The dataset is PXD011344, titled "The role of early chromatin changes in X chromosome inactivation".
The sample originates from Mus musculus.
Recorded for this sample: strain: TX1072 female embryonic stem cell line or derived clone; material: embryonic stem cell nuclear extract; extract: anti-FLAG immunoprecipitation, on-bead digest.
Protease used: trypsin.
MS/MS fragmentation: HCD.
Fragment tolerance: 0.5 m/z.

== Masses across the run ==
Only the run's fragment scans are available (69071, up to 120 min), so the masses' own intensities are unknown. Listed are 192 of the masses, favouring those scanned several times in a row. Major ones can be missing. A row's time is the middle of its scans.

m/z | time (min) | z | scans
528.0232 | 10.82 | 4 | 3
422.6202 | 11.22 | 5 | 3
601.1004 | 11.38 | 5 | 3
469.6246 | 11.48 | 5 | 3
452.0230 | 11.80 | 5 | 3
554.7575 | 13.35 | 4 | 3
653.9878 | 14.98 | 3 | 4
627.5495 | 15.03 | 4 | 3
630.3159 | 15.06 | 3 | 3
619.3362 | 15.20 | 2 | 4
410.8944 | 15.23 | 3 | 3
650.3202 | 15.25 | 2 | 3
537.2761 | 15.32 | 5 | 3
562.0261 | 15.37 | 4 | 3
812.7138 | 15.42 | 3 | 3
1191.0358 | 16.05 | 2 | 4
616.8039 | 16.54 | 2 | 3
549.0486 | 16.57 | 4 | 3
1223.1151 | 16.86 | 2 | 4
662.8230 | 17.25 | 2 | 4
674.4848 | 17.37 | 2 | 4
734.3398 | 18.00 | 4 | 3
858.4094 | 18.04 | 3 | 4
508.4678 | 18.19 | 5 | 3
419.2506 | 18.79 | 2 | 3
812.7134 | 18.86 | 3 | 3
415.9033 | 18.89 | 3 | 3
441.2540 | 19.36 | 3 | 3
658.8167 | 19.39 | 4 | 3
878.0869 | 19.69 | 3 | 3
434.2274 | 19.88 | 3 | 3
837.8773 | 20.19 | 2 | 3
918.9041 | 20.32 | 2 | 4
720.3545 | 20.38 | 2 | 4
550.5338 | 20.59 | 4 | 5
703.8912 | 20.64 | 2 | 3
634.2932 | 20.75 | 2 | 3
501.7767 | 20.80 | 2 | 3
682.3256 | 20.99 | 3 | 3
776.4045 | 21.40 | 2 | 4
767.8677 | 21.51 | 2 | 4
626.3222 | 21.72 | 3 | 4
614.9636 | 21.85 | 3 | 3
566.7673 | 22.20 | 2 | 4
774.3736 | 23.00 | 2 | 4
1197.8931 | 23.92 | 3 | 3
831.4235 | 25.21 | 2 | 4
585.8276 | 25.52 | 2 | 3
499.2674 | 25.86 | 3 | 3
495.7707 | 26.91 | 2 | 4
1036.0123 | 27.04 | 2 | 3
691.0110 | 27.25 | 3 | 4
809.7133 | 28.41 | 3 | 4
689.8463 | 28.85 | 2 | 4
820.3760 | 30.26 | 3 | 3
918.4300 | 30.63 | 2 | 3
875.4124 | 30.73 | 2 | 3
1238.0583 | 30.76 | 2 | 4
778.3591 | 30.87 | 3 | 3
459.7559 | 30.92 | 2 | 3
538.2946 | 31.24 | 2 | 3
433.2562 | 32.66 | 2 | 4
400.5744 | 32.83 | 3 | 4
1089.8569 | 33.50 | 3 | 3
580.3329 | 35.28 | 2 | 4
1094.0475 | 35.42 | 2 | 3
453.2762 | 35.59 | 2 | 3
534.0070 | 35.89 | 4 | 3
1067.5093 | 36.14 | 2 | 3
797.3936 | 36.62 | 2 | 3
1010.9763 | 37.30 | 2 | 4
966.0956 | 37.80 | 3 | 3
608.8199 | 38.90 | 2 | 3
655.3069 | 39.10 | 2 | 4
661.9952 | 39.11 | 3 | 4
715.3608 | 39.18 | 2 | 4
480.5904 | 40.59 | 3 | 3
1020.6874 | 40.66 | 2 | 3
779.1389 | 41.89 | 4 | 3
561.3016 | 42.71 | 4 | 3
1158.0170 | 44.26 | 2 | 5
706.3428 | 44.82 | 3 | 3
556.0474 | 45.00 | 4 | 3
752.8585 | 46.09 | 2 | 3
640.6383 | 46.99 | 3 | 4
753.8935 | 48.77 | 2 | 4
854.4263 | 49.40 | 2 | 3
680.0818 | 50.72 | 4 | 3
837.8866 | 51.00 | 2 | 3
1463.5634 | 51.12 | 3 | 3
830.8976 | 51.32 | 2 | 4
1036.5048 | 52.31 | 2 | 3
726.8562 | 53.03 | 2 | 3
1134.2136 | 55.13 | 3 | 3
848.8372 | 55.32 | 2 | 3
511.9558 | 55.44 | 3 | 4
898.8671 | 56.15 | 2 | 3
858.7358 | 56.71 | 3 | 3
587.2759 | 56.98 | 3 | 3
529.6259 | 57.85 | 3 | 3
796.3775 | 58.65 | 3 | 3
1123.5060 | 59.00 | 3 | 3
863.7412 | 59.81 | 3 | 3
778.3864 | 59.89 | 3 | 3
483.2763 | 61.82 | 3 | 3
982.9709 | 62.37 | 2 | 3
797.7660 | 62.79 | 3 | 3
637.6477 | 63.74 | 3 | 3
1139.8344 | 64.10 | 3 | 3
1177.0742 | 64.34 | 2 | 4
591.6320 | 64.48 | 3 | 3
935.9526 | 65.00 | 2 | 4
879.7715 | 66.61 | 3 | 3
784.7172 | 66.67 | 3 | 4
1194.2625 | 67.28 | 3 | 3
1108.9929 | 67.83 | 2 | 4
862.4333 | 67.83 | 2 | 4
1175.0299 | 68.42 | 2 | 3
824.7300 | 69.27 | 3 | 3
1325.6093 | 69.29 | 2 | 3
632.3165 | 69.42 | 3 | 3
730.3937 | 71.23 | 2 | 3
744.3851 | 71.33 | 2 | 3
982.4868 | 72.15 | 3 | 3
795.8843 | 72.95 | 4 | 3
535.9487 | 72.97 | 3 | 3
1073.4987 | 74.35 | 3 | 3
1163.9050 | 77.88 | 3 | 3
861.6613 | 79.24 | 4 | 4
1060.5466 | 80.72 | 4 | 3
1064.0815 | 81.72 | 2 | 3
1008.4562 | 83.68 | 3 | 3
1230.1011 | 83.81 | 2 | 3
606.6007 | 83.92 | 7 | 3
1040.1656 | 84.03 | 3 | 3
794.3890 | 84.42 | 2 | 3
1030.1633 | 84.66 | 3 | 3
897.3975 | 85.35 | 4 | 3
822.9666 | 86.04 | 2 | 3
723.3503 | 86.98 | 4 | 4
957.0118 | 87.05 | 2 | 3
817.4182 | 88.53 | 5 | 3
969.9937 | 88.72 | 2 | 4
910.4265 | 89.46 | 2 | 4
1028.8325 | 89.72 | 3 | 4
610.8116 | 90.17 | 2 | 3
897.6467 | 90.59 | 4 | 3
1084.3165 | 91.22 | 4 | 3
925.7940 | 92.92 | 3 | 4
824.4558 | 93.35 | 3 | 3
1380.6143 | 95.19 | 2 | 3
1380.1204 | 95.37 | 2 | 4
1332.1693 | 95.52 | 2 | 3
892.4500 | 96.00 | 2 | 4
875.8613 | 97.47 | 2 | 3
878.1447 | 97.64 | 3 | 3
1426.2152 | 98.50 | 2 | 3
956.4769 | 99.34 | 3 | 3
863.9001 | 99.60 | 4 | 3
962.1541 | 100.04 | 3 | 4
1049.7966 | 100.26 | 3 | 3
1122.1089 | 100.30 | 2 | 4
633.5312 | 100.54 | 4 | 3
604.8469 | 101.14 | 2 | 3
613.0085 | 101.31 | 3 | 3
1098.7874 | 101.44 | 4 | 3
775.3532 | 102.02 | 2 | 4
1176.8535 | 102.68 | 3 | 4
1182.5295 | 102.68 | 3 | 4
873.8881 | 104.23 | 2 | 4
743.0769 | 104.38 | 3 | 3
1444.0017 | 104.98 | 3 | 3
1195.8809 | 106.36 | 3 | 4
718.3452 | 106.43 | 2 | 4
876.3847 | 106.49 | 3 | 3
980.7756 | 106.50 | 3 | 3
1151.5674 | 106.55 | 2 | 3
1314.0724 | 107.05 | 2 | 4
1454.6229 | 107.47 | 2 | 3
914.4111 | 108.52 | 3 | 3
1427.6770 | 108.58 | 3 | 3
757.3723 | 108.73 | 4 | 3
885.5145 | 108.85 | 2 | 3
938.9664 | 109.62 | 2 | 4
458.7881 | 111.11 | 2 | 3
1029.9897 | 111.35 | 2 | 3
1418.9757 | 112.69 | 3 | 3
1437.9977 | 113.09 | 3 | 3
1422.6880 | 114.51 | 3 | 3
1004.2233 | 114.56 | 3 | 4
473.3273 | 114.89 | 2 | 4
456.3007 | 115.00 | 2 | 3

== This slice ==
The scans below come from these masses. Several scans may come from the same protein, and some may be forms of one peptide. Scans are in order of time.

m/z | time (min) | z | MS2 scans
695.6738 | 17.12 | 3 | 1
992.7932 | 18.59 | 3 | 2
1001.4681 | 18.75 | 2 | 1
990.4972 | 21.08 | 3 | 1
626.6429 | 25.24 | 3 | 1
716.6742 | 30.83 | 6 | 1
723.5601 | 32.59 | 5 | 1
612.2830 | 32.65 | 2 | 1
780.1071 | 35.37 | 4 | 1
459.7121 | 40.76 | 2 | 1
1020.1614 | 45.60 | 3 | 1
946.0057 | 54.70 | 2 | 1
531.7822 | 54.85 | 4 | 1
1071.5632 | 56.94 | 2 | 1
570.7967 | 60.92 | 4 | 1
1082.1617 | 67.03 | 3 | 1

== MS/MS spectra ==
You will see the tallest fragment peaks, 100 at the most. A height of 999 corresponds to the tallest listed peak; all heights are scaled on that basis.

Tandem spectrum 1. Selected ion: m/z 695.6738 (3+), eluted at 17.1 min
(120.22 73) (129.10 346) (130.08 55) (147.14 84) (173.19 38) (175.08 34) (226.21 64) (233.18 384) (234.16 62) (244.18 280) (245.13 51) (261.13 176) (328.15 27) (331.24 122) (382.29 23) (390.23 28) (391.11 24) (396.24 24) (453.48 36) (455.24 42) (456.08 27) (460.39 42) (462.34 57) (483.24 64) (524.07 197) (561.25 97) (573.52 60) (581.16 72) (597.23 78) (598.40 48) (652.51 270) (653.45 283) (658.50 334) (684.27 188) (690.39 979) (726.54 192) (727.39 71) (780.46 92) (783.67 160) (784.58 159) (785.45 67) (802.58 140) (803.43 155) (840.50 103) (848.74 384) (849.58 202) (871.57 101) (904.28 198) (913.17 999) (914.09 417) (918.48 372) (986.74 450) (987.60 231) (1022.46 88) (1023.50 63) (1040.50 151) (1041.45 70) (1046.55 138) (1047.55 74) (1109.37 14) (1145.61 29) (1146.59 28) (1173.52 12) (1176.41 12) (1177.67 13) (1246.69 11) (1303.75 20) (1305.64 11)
Sequence: LFEEDEREKEQFCVRK
Posterior probability: 0.99
Next best: none
From: PALM2-AKAP2 fusion protein (Pakap, O54931)
What each peak is: Imm-F (120.22), y1-H2O (129.10), y1 (147.14), a2 (233.18), b2 (261.13), b3 (390.23), y7²⁺ (455.24), b7²⁺ (460.39), y5 (652.51), b10²⁺ (653.45), y11²⁺ (726.54), y6 (780.46), y12²⁺ (783.67), y13²⁺ (848.74), y14-H2O²⁺ or y14-NH3²⁺ (904.28), y14²⁺ (913.17), y15²⁺ (986.74), b9 (1176.41), b10 (1305.64)

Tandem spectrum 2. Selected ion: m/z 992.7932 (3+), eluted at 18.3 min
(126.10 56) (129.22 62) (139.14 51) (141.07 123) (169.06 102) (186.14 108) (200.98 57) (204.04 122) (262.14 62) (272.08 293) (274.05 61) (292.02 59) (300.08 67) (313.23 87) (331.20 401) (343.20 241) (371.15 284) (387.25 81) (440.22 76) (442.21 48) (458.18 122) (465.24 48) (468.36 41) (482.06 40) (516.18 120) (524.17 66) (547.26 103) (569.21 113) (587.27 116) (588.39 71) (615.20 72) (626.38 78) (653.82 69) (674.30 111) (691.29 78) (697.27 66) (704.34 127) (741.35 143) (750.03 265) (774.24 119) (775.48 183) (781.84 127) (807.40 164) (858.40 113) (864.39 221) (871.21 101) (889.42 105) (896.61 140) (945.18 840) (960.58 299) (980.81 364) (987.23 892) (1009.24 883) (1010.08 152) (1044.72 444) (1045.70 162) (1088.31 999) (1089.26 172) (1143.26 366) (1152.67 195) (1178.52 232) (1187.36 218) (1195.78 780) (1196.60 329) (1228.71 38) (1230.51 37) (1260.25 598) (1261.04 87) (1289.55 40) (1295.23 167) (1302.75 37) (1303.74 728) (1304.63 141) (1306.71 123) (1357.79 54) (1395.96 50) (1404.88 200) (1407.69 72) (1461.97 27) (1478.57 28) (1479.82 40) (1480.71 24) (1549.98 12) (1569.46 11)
Sequence: APCVSESQSAGAGPANAATQGKEGPYSEPSK
Posterior probability: 0.98
Next best: none
From: PALM2-AKAP2 fusion protein (Pakap, O54931)
What each peak is: a2 (141.07), b2 (169.06), b4²⁺ (186.14), b3 (272.08), y5²⁺ (274.05), y3-H2O (313.23), y3 (331.20), a4 (343.20), b4 (371.15), b5-H2O (440.22), y4-H2O (442.21), b5 (458.18), y5 (547.26), b6-H2O (569.21), b6 (587.27), y12²⁺ (653.82), b7 (674.30), y13²⁺ (704.34), b17²⁺ (750.03), y15²⁺ (775.48), y7 (807.40), y8 (864.39), b9 (889.42), y19²⁺ (945.18), y20²⁺ (980.81), y21²⁺ (1009.24), y22²⁺ (1044.72), y23²⁺ or b12 (1088.31), y24-H2O²⁺ (1143.26), y11 (1178.52), y25²⁺ (1195.78), y26²⁺ (1260.25), y12-NH3 (1289.55), y27²⁺ (1303.74), y12 (1306.71), y29²⁺ (1404.88), y13 (1407.69), y14 (1478.57)

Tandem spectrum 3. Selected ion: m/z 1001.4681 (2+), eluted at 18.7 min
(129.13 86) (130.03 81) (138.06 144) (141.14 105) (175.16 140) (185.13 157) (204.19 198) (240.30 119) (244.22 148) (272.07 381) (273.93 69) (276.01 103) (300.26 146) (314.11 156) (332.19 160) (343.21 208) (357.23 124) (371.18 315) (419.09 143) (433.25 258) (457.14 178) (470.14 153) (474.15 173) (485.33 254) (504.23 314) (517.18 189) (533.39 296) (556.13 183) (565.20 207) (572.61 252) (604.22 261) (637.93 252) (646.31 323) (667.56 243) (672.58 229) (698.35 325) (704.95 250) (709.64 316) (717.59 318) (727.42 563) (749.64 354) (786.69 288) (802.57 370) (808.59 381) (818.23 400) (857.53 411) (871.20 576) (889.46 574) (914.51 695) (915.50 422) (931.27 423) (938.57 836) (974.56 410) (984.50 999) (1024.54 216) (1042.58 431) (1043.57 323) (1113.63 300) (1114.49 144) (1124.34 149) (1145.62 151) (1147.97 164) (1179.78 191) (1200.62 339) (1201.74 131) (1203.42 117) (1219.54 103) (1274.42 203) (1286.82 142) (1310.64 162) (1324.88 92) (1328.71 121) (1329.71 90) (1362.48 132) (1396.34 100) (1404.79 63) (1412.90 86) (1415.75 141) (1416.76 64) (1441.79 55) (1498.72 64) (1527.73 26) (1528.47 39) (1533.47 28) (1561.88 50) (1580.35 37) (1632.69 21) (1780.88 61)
Relative to scan 2, the neutral mass is about 974.44 Da lighter. The peaks in common include that scan's b3, b4 and b9. Moved by the same mass: that scan's y11 to 204.19 (y2 here), y12 to 332.19 (y3 here), y13 to 433.25 (y4 here), y14 to 504.23 (y5 here).
Sequence: APCVSESQSAGAGPANAATQGK
Posterior probability: 0.99
Next best: none
From: PALM2-AKAP2 fusion protein (Pakap, O54931)
What each peak is: y1-H2O (129.13), a2 (141.14), y2 (204.19), a3 (244.22), b3 (272.07), y3 (332.19), a4 (343.21), b4 (371.18), y4 (433.25), y5 (504.23), a7 (646.31), b8 (802.57), y9 (857.53), b9 (889.46), y10 (914.51), y10 M+1 (915.50), y12-H2O (1024.54), y12 (1042.58), y12 M+1 (1043.57), y13 (1113.63), y13 M+1 (1114.49), b13 (1145.62), y14 (1200.62), y14 M+1 (1201.74), y15-H2O (1310.64), y15 (1328.71), y15 M+1 (1329.71), y16 (1415.75), y16 M+1 (1416.76), b17 (1498.72), y17-NH3 (1527.73), b20-H2O (1780.88)

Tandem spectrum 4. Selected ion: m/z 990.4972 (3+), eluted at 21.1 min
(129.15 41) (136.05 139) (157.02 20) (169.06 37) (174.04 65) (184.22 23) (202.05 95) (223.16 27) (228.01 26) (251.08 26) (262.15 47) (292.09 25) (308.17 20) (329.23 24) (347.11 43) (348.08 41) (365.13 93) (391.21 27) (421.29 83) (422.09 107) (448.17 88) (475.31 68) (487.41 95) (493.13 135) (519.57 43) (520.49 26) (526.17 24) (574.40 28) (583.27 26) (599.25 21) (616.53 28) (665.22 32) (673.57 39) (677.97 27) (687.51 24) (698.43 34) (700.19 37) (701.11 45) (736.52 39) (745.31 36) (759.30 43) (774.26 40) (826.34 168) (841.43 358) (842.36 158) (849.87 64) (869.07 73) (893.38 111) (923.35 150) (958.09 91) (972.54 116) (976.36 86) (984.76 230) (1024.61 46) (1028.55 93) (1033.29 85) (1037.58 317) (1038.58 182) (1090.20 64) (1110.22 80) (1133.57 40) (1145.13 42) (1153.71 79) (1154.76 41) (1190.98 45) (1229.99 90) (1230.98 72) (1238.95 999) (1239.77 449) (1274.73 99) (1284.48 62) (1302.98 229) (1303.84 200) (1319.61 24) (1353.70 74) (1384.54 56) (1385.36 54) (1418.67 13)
Sequence: NSYGAPAEDIKQ(+0.98)NQVSTQPVPQEPSRK
Posterior probability: 0.35
Next best: NSYGAPAEDIKQNQVSTQPVPQEPSRK as its M+1 isotope, 0.20; NSYGAPAEDIKQNQ(+0.98)VSTQPVPQEPSRK, 0.15; NSYGAPAEDIKQN(+0.98)QVSTQPVPQEPSRK, 0.10
From: Catenin delta-2 (Ctnnd2, O35927)
What each peak is, assuming the first: y1-H2O (129.15), Imm-Y (136.05), a2 (174.04), b2 (202.05), b3-H2O (347.11), b3 (365.13), y7²⁺ (421.29), b4 (422.09), y4 (487.41), b5 (493.13), y10²⁺ (583.27), y5-NH3 (599.25), b14²⁺ (759.30), y7 (841.43), y7 M+1 (842.36), b18-H2O²⁺ (958.09), y17²⁺ (976.36), precursor-H2O³⁺ (984.76), y18²⁺ (1033.29), y9 (1037.58), y9 M+1 (1038.58), y22²⁺ (1238.95), y23²⁺ (1274.73), y24²⁺ (1302.98), y12 (1353.70)

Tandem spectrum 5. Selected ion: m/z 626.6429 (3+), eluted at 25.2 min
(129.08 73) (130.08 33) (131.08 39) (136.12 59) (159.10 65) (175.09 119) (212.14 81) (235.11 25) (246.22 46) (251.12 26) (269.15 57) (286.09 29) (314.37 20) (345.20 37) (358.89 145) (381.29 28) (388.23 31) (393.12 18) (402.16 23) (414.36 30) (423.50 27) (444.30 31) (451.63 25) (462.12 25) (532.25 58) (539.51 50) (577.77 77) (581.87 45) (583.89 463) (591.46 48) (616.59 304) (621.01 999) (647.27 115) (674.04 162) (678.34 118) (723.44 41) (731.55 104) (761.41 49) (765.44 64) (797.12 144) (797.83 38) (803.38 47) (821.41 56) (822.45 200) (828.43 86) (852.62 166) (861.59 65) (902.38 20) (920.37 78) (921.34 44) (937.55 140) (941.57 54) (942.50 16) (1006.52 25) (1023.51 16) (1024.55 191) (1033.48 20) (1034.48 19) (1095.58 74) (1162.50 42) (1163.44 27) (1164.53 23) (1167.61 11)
Sequence: ERMDDSSVLEATRVNR
Posterior probability: 0.99
Next best: none
From: a variant or close relative of PALM2-AKAP2 fusion protein (Pakap, O54931)
What each peak is: y1 (175.09), b2-NH3 (269.15), b2 (286.09), y6²⁺ or b6-H2O²⁺ (358.89), y3 (388.23), b4 (532.25), b10²⁺ (581.87), y15³⁺ (583.89), y11²⁺ (616.59), precursor-H2O³⁺ (621.01), b5 (647.27), y12²⁺ (674.04), y13²⁺ (731.55), y14²⁺ (797.12), b7-H2O (803.38), b7 (821.41), y7-NH3 (828.43), b15²⁺ (852.62), b8 (920.37), b8 M+1 (921.34), y8-NH3 (941.57), y8-NH3 M+1 (942.50), b9 (1033.48), b10 (1162.50), b10 M+1 (1163.44)

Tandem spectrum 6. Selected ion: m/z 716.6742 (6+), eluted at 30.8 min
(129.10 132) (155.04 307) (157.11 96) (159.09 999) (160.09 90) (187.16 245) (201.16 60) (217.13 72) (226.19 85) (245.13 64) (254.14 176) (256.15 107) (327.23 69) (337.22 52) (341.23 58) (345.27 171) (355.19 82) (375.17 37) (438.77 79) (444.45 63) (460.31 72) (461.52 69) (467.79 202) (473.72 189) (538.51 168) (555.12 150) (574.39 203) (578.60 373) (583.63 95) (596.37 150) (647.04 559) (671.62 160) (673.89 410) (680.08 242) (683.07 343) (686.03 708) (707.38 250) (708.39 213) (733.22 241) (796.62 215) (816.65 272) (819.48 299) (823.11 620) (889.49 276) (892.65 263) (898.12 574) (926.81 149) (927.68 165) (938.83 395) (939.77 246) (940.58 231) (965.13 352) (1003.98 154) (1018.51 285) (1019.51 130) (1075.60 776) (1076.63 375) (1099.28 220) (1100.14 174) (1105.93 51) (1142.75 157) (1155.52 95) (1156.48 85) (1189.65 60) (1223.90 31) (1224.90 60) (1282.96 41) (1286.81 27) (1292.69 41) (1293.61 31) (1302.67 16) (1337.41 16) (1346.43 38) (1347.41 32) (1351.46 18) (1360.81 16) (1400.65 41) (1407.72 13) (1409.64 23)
Sequence: SVPGVTSTPHSKDHSSPFYSPSHNGLLADHHESLDNDVAR
Posterior probability: 0.99
Next best: none
From: PALM2-AKAP2 fusion protein (Pakap, O54931)
What each peak is: y1-H2O (157.11), a2 (159.09), b2 (187.16), a3 (256.15), y3-H2O (327.23), b4 (341.23), y3 (345.27), y4 (460.31), y5 (574.39), y10²⁺ (578.60), y11²⁺ (647.04), y14²⁺ (796.62), y22³⁺ (816.65), y8 (889.49), y24³⁺ (898.12), y25³⁺ (926.81), y17²⁺ (938.83), y9 (1018.51), y9 M+1 (1019.51), y20²⁺ (1099.28), y21²⁺ (1142.75), y10 (1155.52), y10 M+1 (1156.48), y32³⁺ (1189.65), y11 (1292.69), y24²⁺ (1346.43), y12 (1407.72), b27²⁺ (1409.64)

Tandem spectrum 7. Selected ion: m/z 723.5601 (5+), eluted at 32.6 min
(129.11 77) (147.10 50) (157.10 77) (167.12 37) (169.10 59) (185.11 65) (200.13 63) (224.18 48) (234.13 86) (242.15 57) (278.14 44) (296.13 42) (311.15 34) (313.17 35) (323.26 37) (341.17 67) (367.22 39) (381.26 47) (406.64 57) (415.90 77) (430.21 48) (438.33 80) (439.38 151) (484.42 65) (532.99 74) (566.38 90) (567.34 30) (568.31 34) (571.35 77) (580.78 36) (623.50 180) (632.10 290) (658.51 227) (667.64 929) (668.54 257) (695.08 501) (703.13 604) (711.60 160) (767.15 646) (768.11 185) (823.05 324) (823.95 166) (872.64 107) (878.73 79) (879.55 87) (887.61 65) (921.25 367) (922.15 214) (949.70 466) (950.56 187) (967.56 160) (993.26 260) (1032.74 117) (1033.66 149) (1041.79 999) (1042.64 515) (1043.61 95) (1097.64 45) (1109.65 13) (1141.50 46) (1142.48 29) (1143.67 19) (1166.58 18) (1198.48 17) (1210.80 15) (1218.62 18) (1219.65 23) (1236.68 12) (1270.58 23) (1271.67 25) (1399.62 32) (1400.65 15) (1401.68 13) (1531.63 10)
Sequence: ALREKGPSQPPTAAQPSGPVNMEETRPEGGYFSK
Posterior probability: 0.99
Next best: none
From: PALM2-AKAP2 fusion protein (Pakap, O54931)
What each peak is: y1-H2O (129.11), y1 (147.10), a2 (157.10), b2-H2O (167.12), b2 (185.11), y2 (234.13), a3 (313.17), b3-H2O (323.26), b3 (341.17), y3 (381.26), b9²⁺ (484.42), b10²⁺ (532.99), y10²⁺ (571.35), b12²⁺ (632.10), y6 (658.51), b13²⁺ (667.64), y19³⁺ (695.08), b14²⁺ (703.13), b15²⁺ (767.15), y14²⁺ (823.05), y15²⁺ (872.64), b18²⁺ (887.61), y16²⁺ (921.25), y17²⁺ (949.70), b9 (967.56), y18²⁺ (993.26), y19-H2O²⁺ (1032.74), b21-H2O²⁺ (1033.66), y19²⁺ (1041.79), y10 (1141.50), y10 M+1 (1142.48), y11 (1270.58), y12 (1399.62), y12 M+1 (1400.65)

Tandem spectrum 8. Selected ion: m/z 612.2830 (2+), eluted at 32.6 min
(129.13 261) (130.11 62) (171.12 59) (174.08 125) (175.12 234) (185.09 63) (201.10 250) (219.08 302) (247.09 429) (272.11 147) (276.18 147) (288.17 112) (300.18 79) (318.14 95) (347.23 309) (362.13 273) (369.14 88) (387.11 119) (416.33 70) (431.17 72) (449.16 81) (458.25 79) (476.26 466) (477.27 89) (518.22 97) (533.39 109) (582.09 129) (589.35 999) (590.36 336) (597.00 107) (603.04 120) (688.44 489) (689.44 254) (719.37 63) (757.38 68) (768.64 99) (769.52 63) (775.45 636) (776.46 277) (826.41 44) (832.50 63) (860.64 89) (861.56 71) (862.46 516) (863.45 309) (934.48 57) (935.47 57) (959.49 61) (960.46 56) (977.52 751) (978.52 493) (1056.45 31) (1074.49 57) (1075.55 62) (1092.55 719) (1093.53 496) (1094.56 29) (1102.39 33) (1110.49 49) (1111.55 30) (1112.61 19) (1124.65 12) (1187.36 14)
Sequence: MDDSSVLEATR
Posterior probability: 0.99
Next best: none
From: a variant or close relative of PALM2-AKAP2 fusion protein (Pakap, O54931)
What each peak is: y1 (175.12), a2 (219.08), b2 (247.09), y2 (276.18), y3 (347.23), b3 (362.13), b4-H2O (431.17), b4 (449.16), y4-H2O (458.25), y4 (476.26), y4 M+1 (477.27), b5-H2O (518.22), y5 (589.35), y5 M+1 (590.36), y6 (688.44), y6 M+1 (689.44), y7-H2O (757.38), y7 (775.45), y7 M+1 (776.46), y8 (862.46), y8 M+1 (863.45), y9-H2O (959.49), y9 (977.52), y9 M+1 (978.52), y10-H2O (1074.49), y10-NH3 (1075.55), y10 (1092.55), y10 M+1 (1093.53)

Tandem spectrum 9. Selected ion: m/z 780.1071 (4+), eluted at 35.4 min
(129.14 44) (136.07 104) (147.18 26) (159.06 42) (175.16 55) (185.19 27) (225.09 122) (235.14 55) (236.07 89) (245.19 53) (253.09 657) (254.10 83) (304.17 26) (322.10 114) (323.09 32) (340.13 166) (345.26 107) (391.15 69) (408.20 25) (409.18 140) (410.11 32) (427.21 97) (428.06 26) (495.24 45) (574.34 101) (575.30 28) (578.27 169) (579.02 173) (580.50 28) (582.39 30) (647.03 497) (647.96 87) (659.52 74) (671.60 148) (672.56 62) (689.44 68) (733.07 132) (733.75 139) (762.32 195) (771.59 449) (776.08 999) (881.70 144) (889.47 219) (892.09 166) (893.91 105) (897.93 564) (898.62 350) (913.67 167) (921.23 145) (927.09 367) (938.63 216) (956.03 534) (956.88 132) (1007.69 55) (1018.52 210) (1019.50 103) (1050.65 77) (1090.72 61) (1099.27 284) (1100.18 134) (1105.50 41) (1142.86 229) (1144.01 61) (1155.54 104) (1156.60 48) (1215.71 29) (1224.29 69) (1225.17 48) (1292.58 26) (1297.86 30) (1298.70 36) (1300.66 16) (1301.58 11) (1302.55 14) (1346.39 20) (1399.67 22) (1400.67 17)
Relative to scan 6, this peptide measures about 1177.60 Da lighter. Shared peaks include scan 6's y10²⁺, y11, y11²⁺, y17²⁺, y20²⁺, y21²⁺, y24³⁺ and y25³⁺.
Sequence: DHSSPFYSPSHNGLLADHHESLDNDVAR
Posterior probability: 0.99
Next best: none
From: PALM2-AKAP2 fusion protein (Pakap, O54931)
What each peak is: Imm-Y (136.07), y1 (175.16), a2 (225.09), b2-H2O (235.14), b2-NH3 (236.07), b2 (253.09), b3-H2O (322.10), b3 (340.13), y3 (345.26), b4-H2O (409.18), b4-H2O M+1 (410.11), b4 (427.21), b4 M+1 (428.06), y5 (574.34), y5 M+1 (575.30), y10²⁺ (578.27), y11²⁺ (647.03), y6 (689.44), y20³⁺ (733.07), y21³⁺ (762.32), y16²⁺ (881.70), y8 (889.47), y24³⁺ (897.93), b17²⁺ (913.67), y25³⁺ (927.09), y17²⁺ (938.63), y26³⁺ (956.03), y9 (1018.52), y9 M+1 (1019.50), y20²⁺ (1099.27), b10 (1105.50), y21²⁺ (1142.86), y10 (1155.54), y10 M+1 (1156.60), y22²⁺ (1224.29), y11 (1292.58), y23²⁺ (1297.86)

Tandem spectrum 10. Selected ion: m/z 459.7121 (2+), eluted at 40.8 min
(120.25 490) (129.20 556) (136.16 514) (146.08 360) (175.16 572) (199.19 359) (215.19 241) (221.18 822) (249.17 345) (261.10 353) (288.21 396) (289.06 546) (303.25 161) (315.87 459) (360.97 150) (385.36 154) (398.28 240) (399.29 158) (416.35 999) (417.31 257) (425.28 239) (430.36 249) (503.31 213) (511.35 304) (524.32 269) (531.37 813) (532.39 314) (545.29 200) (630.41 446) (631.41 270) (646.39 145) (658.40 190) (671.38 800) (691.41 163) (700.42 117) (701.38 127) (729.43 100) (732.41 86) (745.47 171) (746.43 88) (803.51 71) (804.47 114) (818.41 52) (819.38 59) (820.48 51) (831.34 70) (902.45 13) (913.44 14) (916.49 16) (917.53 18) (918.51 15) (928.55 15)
Sequence: SLSQSQGDP
Posterior probability: 0.98
Next best: none
From: Catenin delta-2 (Ctnnd2, O35927)
What each peak is: y3 (288.21), b4-H2O or y4-H2O (398.28), y4 or b4 (416.35), y5 or b5 (503.31), y6 or b6 (631.41), b7-NH3 (671.38), y7-H2O (700.42), y7-NH3 (701.38), b8 (803.51), y8 (831.34)

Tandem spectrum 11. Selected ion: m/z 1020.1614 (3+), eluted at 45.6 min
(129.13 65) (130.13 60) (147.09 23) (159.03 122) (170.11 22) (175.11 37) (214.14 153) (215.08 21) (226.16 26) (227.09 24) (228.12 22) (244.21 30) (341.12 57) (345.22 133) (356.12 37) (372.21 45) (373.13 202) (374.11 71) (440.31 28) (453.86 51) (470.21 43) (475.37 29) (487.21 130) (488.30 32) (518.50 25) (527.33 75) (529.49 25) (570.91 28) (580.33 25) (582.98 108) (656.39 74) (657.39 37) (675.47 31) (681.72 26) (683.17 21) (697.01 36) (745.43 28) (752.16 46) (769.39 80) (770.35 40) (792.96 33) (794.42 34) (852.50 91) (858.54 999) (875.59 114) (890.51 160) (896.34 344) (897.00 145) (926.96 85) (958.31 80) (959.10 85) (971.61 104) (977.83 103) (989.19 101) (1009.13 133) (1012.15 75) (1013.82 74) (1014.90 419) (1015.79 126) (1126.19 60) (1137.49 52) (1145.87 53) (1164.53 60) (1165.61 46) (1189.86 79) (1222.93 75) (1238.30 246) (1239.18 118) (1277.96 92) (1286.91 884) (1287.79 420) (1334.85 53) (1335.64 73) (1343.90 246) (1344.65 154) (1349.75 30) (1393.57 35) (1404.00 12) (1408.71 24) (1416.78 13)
Sequence: WWNPPQEKTIEEQLDEEHLESHRK
Posterior probability: 0.99
Next best: none
From: PALM2-AKAP2 fusion protein (Pakap, O54931)
What each peak is: y1-H2O (129.13), y1 (147.09), Imm-W (159.03), a2 (345.22), b2 (373.13), b2 M+1 (374.11), y3 (440.31), y7²⁺ (453.86), b3-NH3 (470.21), b3 (487.21), b3 M+1 (488.30), y4 (527.33), y9²⁺ (582.98), y5 (656.39), y5 M+1 (657.39), y6 (769.39), y6 M+1 (770.35), y21³⁺ (858.54), y22³⁺ (896.34), y23³⁺ (958.31), b23³⁺ (971.61), y9 (1164.53), y9 M+1 (1165.61), y19²⁺ (1189.86), y20²⁺ (1238.30), y21-H2O²⁺ or y21-NH3²⁺ (1277.96), y21²⁺ (1286.91), y22²⁺ (1343.90)

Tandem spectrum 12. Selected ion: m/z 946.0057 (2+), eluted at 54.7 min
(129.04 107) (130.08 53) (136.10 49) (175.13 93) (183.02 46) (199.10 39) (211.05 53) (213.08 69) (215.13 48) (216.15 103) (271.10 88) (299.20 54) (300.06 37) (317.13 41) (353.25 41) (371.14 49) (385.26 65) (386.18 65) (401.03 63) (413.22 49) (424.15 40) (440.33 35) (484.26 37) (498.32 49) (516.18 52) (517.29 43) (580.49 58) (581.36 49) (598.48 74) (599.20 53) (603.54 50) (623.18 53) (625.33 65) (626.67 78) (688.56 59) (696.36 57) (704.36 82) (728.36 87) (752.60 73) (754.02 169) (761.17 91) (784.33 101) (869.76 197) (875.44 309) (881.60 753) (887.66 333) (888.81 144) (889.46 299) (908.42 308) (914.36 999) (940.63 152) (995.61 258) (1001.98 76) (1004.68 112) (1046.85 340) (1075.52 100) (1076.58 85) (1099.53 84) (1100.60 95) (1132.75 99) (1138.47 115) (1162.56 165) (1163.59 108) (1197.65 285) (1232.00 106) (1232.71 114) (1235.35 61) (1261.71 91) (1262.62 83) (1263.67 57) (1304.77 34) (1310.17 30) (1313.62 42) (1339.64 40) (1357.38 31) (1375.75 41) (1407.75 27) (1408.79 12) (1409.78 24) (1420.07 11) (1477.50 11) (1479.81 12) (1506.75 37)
Sequence: none found

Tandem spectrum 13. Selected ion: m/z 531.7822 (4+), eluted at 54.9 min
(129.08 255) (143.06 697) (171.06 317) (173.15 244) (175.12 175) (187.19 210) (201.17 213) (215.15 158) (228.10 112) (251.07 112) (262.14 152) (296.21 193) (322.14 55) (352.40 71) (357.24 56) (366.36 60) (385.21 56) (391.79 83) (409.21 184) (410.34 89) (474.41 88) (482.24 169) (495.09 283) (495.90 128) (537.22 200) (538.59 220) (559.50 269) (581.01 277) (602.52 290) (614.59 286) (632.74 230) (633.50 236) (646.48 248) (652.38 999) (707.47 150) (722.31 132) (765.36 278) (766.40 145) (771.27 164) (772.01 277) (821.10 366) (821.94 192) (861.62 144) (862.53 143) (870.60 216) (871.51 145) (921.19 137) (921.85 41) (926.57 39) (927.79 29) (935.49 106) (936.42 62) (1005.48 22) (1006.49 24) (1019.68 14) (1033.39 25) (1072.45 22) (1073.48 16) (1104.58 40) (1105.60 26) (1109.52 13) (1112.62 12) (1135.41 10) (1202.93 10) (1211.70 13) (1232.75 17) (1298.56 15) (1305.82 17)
Sequence: AVLTVVKDED(-18.01)HGILDQFSR
Posterior probability: 0.35
Next best: AVLTVVKDE(-18.01)DHGILDQFSR, 0.30; AVLTVVKD(-18.01)EDHGILDQFSR, 0.25
From: PALM2-AKAP2 fusion protein (Pakap, O54931)
What each peak is, assuming the first: a2 (143.06), b2 (171.06), y1 (175.12), y2 (262.14), a4 (357.24), b4 (385.21), y3 (409.21), y4 (537.22), y15³⁺ (581.01), y5 (652.38), y12²⁺ (707.47), y6 (765.36), y6 M+1 (766.40), y13²⁺ (771.27), y14²⁺ (821.10), y15-H2O²⁺ (861.62), y15²⁺ (870.60), y16²⁺ (921.19), y8 (935.49), y8 M+1 (936.42), y9 (1072.45), y9 M+1 (1073.48), y11 (1298.56)

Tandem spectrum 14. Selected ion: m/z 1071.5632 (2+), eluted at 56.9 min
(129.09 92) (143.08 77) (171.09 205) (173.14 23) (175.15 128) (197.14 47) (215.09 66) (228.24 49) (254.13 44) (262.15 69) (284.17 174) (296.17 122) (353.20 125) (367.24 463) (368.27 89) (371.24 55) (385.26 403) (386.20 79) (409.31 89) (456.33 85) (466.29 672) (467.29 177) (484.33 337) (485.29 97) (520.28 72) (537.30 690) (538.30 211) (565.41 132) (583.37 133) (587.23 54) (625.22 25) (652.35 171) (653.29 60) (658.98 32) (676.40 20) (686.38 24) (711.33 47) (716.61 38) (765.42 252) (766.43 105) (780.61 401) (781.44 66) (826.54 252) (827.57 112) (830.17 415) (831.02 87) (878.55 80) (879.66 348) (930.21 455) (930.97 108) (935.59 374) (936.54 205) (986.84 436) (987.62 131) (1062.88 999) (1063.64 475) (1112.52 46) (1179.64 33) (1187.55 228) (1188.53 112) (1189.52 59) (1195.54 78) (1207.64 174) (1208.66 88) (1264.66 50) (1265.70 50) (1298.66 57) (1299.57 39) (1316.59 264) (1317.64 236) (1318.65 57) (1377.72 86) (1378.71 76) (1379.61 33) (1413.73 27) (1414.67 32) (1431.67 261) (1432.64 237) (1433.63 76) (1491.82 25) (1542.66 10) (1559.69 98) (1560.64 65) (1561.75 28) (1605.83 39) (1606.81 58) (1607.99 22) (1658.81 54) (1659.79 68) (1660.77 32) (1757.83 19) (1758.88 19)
Sequence: AVLTVVKDEDHGILDQFSR
Posterior probability: 0.99
Next best: none
From: PALM2-AKAP2 fusion protein (Pakap, O54931)
What each peak is: a2 (143.08), b2 (171.09), y1 (175.15), y2 (262.15), b3 (284.17), b4-H2O (367.24), b4-H2O M+1 (368.27), b4 (385.26), b4 M+1 (386.20), y3 (409.31), a5 (456.33), b5-H2O (466.29), b5-H2O M+1 (467.29), b5 (484.33), b5 M+1 (485.29), y4-NH3 (520.28), y4 (537.30), y4 M+1 (538.30), b6-H2O (565.41), b6 (583.37), y5 (652.35), y5 M+1 (653.29), y11²⁺ (658.98), y6 (765.42), y6 M+1 (766.43), y13²⁺ (780.61), b8 (826.54), b8 M+1 (827.57), y14²⁺ (830.17), y7 (878.55), y15²⁺ (879.66), y16²⁺ (930.21), y8 (935.59), y8 M+1 (936.54), y17²⁺ (986.84), precursor-H2O²⁺ (1062.88), a11 (1179.64), y10 (1187.55), y10 M+1 (1188.53), b11 (1207.64), b11 M+1 (1208.66), b12 (1264.66), y11-H2O (1298.66), y11 (1316.59), y11 M+1 (1317.64), b13 (1377.72), b13 M+1 (1378.71), y12-H2O (1413.73), y12-NH3 (1414.67), y12 (1431.67), y12 M+1 (1432.64), y13-NH3 (1542.66), y13 (1559.69), y13 M+1 (1560.64), b15 (1605.83), y14 (1658.81), y14 M+1 (1659.79), y15 (1757.83), y15 M+1 (1758.88)

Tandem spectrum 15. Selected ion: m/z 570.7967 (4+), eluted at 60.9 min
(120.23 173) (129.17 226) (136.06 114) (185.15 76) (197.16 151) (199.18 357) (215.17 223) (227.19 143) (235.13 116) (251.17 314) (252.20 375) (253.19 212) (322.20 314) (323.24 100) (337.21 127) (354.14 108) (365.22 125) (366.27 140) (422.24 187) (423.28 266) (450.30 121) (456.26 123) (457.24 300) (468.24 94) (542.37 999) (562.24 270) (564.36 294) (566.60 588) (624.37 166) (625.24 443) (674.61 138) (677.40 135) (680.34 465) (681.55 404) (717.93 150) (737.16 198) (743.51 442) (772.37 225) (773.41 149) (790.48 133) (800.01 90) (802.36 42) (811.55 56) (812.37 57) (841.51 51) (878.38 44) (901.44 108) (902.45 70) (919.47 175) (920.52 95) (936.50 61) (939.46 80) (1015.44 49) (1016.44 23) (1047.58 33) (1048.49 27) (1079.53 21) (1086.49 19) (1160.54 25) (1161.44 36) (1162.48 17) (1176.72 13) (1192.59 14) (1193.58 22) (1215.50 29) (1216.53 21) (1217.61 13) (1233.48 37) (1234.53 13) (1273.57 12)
Sequence: EIERDFENAEKELLNFRK
Posterior probability: 0.99
Next best: none
From: Coiled-coil domain-containing protein 160 (Ccdc160, Q3UYG1)
What each peak is: Imm-F (120.23), y1-H2O (129.17), a2 (215.17), b5²⁺ (322.20), b3-H2O (354.14), y3 (450.30), y4 (564.36), precursor-H2O⁴⁺ (566.60), y10²⁺ (624.37), b5-H2O (625.24), y5 (677.40), y16³⁺ (680.34), y17³⁺ (717.93), b12-H2O²⁺ or y12-H2O²⁺ (737.16), b6-H2O or y6-H2O (772.37), y6 or b6 (790.48), b13²⁺ (802.36), b7-H2O or y7-H2O (901.44), y7 or b7 (919.47), b8-H2O (1015.44), y8 (1047.58), y8 M+1 (1048.49), y9 (1176.72), b10-H2O (1215.50), b10 (1233.48), b10 M+1 (1234.53)

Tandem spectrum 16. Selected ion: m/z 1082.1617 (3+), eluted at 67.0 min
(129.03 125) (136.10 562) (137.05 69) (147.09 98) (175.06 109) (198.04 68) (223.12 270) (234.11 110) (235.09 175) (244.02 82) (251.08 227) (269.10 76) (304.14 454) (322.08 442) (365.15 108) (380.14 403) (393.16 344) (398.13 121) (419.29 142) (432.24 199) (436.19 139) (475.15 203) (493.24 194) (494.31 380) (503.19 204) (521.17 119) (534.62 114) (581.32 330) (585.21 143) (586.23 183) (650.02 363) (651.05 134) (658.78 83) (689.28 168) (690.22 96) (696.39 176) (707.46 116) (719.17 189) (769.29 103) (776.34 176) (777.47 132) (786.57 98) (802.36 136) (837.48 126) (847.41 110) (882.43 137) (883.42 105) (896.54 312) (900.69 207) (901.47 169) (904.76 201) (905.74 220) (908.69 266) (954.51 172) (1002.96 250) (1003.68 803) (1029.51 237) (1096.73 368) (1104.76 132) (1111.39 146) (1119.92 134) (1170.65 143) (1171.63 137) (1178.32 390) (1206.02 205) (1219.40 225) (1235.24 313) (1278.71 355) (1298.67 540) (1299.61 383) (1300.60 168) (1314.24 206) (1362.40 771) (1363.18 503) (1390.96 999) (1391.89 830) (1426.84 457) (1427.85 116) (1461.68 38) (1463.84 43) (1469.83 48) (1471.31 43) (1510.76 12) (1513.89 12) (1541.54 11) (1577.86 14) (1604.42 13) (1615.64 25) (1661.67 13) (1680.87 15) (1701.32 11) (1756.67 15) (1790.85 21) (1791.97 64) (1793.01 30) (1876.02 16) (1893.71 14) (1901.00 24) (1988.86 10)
Sequence: ASYAAGPASNYADPYRQLQ(+0.98)YCASVDSPYSK
Posterior probability: 0.70
Next best: ASYAAGPASNYADPYRQ(+0.98)LQYCASVDSPYSK, 0.15
From: Catenin delta-2 (Ctnnd2, O35927)
What each peak is, assuming the first: y1-H2O (129.03), Imm-Y (136.10), y1 (147.09), y2 (234.11), b3-H2O (304.14), b3 (322.08), a4 (365.15), b4 (393.16), y7²⁺ (398.13), a5 (436.19), a6 (493.24), y4 (494.31), b6-H2O (503.19), b6 (521.17), y5 (581.32), b8 (689.28), b8 M+1 (690.22), y6 (696.39), b9 (776.34), y8 (882.43), y17²⁺ (1003.68), y28³⁺ (1029.51), y19²⁺ (1096.73), y20²⁺ (1178.32), y11 (1219.40), y21²⁺ (1235.24), y22²⁺ (1278.71), y23²⁺ (1314.24), y24²⁺ (1362.40), y25²⁺ (1390.96), y26²⁺ (1426.84), y13 (1461.68)

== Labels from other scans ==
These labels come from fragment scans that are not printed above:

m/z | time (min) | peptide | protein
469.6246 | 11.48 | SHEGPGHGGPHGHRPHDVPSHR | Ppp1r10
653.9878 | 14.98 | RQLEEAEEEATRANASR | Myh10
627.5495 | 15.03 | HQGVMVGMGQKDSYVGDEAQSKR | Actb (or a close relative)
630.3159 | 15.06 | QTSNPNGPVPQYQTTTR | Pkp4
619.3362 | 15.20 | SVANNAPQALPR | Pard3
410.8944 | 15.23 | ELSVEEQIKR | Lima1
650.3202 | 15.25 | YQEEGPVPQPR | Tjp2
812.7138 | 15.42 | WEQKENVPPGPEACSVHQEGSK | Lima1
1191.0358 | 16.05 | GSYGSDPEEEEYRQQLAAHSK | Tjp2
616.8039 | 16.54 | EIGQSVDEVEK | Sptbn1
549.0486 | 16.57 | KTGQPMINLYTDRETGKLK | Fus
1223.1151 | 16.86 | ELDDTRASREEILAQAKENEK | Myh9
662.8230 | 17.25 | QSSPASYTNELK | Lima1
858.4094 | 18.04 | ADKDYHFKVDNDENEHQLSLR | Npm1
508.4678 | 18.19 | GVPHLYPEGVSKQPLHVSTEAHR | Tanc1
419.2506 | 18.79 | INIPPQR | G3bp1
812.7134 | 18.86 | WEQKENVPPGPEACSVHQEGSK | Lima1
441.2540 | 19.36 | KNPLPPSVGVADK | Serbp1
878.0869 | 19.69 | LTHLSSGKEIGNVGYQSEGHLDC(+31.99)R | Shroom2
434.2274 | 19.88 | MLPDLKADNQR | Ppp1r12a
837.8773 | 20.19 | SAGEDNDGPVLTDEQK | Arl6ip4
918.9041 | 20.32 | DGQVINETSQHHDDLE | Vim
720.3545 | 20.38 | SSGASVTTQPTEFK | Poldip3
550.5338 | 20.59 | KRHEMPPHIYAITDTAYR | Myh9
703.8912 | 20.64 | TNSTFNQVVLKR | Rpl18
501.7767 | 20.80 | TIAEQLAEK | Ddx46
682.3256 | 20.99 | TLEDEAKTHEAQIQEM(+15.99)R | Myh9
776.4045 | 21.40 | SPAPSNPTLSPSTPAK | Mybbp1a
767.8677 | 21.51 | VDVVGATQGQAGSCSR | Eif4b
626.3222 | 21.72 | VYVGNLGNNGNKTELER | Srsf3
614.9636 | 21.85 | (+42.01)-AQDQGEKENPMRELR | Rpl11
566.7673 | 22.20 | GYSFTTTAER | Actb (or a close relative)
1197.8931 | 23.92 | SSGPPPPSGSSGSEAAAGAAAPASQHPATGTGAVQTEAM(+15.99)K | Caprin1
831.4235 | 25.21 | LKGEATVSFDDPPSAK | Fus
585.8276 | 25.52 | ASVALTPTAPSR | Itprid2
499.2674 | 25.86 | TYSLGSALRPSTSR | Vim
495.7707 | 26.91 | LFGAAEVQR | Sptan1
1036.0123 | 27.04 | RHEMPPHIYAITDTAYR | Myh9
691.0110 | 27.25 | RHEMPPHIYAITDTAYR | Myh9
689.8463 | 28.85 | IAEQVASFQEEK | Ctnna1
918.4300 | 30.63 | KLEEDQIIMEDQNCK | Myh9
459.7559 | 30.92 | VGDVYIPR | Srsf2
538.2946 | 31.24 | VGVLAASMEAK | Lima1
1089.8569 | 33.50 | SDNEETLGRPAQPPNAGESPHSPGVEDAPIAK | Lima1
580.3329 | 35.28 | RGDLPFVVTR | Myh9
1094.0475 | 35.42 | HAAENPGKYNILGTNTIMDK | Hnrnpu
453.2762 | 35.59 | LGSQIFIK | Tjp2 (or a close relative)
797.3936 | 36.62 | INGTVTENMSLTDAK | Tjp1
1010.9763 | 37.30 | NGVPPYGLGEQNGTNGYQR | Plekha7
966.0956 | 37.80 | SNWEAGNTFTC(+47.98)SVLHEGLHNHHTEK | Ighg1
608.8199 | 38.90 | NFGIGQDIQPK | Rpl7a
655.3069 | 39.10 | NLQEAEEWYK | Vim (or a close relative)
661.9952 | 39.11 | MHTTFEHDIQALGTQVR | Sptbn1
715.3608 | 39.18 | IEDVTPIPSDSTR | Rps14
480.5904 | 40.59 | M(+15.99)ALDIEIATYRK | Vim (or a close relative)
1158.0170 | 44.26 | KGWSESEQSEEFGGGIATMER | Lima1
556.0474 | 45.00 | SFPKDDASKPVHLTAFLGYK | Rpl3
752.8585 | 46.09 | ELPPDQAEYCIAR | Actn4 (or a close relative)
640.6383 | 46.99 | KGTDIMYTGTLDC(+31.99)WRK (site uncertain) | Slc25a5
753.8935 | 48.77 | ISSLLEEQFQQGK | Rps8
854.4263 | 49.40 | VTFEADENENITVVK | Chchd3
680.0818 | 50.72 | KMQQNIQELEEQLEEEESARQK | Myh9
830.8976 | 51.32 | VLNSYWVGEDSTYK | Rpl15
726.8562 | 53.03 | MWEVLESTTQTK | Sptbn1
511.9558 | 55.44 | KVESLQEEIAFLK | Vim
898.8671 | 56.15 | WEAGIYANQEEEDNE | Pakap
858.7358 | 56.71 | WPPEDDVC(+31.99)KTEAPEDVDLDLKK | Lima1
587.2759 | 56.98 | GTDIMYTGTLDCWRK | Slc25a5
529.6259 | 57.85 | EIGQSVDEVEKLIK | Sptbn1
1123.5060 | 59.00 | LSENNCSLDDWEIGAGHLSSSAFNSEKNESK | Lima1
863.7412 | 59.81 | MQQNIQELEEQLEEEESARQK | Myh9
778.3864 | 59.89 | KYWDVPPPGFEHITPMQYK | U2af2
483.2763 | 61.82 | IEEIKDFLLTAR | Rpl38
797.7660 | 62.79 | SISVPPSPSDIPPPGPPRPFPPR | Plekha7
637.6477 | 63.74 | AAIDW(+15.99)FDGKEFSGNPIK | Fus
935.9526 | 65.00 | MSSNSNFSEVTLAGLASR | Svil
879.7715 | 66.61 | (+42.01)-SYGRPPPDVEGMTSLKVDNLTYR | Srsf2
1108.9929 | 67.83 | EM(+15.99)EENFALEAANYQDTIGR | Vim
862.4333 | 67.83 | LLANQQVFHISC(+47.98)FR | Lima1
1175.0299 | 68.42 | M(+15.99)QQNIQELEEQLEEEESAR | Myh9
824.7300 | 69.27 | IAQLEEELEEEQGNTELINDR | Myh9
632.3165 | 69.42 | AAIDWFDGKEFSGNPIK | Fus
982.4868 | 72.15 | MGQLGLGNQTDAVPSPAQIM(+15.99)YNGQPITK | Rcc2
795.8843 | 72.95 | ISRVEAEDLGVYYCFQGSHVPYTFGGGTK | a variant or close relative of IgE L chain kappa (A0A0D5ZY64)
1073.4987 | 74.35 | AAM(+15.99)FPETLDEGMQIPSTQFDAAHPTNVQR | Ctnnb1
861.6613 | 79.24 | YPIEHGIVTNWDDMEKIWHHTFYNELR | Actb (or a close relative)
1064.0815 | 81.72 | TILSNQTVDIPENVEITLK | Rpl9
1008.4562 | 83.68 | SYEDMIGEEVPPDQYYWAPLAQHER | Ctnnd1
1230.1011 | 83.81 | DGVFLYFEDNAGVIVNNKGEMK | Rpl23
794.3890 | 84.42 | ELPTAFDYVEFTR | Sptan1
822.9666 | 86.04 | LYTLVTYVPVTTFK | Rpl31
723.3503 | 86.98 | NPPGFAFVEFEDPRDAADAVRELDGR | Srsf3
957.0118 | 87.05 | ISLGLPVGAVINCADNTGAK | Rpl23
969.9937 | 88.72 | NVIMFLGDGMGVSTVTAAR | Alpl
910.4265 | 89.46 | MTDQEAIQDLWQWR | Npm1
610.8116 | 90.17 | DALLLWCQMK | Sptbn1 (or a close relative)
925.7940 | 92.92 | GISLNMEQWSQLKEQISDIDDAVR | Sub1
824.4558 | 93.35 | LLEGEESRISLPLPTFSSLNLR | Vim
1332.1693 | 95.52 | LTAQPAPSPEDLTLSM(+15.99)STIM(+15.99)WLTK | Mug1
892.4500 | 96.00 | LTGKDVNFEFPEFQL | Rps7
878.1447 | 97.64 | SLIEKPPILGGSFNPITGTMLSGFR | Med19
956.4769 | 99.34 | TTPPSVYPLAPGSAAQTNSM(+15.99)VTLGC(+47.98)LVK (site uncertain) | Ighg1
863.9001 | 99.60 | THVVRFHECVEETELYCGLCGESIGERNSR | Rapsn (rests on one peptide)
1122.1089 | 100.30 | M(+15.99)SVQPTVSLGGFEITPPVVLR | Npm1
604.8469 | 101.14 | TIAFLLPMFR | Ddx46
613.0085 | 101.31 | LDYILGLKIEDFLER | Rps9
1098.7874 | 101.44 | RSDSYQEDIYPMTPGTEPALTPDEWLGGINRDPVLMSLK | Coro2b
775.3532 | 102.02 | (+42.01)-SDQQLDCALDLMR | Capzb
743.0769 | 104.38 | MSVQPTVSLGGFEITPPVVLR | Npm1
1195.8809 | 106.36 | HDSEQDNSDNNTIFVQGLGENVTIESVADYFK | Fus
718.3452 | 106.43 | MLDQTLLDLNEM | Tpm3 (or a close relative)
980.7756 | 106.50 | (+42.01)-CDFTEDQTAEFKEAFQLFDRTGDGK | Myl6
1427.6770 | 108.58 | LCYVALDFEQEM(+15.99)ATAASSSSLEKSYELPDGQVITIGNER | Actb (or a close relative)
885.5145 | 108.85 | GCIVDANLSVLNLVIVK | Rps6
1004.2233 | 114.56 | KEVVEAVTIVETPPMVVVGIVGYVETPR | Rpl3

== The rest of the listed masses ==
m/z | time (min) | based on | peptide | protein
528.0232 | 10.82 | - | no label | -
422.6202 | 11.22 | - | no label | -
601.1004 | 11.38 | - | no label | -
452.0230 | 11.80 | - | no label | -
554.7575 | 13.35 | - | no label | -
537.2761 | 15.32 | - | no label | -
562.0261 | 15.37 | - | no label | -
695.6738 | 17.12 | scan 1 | LFEEDEREKEQFCVRK | Pakap
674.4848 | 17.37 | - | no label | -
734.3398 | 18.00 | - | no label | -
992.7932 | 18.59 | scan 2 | APCVSESQSAGAGPANAATQGKEGPYSEPSK | Pakap
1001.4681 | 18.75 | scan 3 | APCVSESQSAGAGPANAATQGK | Pakap
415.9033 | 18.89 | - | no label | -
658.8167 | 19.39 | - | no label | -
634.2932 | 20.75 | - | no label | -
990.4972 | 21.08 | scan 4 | NSYGAPAEDIKQ(+0.98)NQVSTQPVPQEPSRK (modification uncertain) | Ctnnd2
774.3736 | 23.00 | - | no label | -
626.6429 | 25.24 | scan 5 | ERMDDSSVLEATRVNR | a variant or close relative of Pakap
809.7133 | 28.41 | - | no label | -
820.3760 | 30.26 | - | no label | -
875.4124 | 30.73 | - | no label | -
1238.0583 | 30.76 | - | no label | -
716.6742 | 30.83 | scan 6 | SVPGVTSTPHSKDHSSPFYSPSHNGLLADHHESLDNDVAR | Pakap
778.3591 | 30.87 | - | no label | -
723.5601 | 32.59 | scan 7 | ALREKGPSQPPTAAQPSGPVNMEETRPEGGYFSK | Pakap
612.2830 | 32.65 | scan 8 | MDDSSVLEATR | a variant or close relative of Pakap
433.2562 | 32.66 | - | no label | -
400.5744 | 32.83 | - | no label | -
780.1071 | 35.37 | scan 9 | DHSSPFYSPSHNGLLADHHESLDNDVAR | Pakap
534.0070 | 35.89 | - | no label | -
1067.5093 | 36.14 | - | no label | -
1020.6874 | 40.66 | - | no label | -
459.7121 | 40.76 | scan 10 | SLSQSQGDP | Ctnnd2
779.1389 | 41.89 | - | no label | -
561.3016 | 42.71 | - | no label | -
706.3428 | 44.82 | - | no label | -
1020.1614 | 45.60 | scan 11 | WWNPPQEKTIEEQLDEEHLESHRK | Pakap
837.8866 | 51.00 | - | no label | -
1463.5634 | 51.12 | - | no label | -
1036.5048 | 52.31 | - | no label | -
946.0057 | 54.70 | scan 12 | no label | -
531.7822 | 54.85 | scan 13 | AVLTVVKDED(-18.01)HGILDQFSR (site uncertain) | Pakap
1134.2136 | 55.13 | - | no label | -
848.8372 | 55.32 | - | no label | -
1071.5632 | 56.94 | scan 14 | AVLTVVKDEDHGILDQFSR | Pakap
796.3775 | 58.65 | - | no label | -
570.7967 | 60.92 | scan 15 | EIERDFENAEKELLNFRK | Ccdc160
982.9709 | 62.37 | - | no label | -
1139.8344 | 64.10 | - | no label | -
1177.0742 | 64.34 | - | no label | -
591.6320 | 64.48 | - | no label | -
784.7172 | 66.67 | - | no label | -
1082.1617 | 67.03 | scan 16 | ASYAAGPASNYADPYRQLQ(+0.98)YCASVDSPYSK (site uncertain) | Ctnnd2
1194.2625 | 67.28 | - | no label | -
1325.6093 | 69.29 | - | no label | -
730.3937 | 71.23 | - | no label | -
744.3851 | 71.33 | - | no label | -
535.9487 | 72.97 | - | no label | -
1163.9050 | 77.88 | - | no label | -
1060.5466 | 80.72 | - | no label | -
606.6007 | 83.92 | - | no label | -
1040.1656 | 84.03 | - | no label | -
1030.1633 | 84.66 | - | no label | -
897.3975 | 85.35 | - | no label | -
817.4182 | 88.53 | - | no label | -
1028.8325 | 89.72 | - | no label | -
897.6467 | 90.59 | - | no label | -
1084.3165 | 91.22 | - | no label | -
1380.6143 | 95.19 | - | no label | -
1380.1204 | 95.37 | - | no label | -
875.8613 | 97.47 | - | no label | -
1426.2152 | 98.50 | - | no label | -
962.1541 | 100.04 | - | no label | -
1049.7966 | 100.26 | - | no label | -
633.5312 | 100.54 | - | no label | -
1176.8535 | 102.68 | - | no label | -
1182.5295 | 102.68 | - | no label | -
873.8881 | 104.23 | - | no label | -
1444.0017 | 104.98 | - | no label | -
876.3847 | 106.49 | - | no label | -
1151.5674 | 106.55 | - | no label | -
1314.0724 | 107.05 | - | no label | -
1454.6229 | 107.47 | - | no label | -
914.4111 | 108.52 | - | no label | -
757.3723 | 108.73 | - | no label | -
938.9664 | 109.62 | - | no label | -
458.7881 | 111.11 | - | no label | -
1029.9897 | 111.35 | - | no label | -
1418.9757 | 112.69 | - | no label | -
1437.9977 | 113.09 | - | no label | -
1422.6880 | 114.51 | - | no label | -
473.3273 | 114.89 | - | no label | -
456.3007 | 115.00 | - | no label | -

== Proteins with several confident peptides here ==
- Scans 1, 2, 3, 5, 6, 7, 8, 9, 11, 13 and 14: 10 peptides of PALM2-AKAP2 fusion protein (Pakap, O54931) or of its close relatives.
- Scans 4, 10 and 16: 3 peptides of Catenin delta-2 (Ctnnd2, O35927). These scans cover residues 433-441, 486-515 and 1148-1174 of its 1247 residues.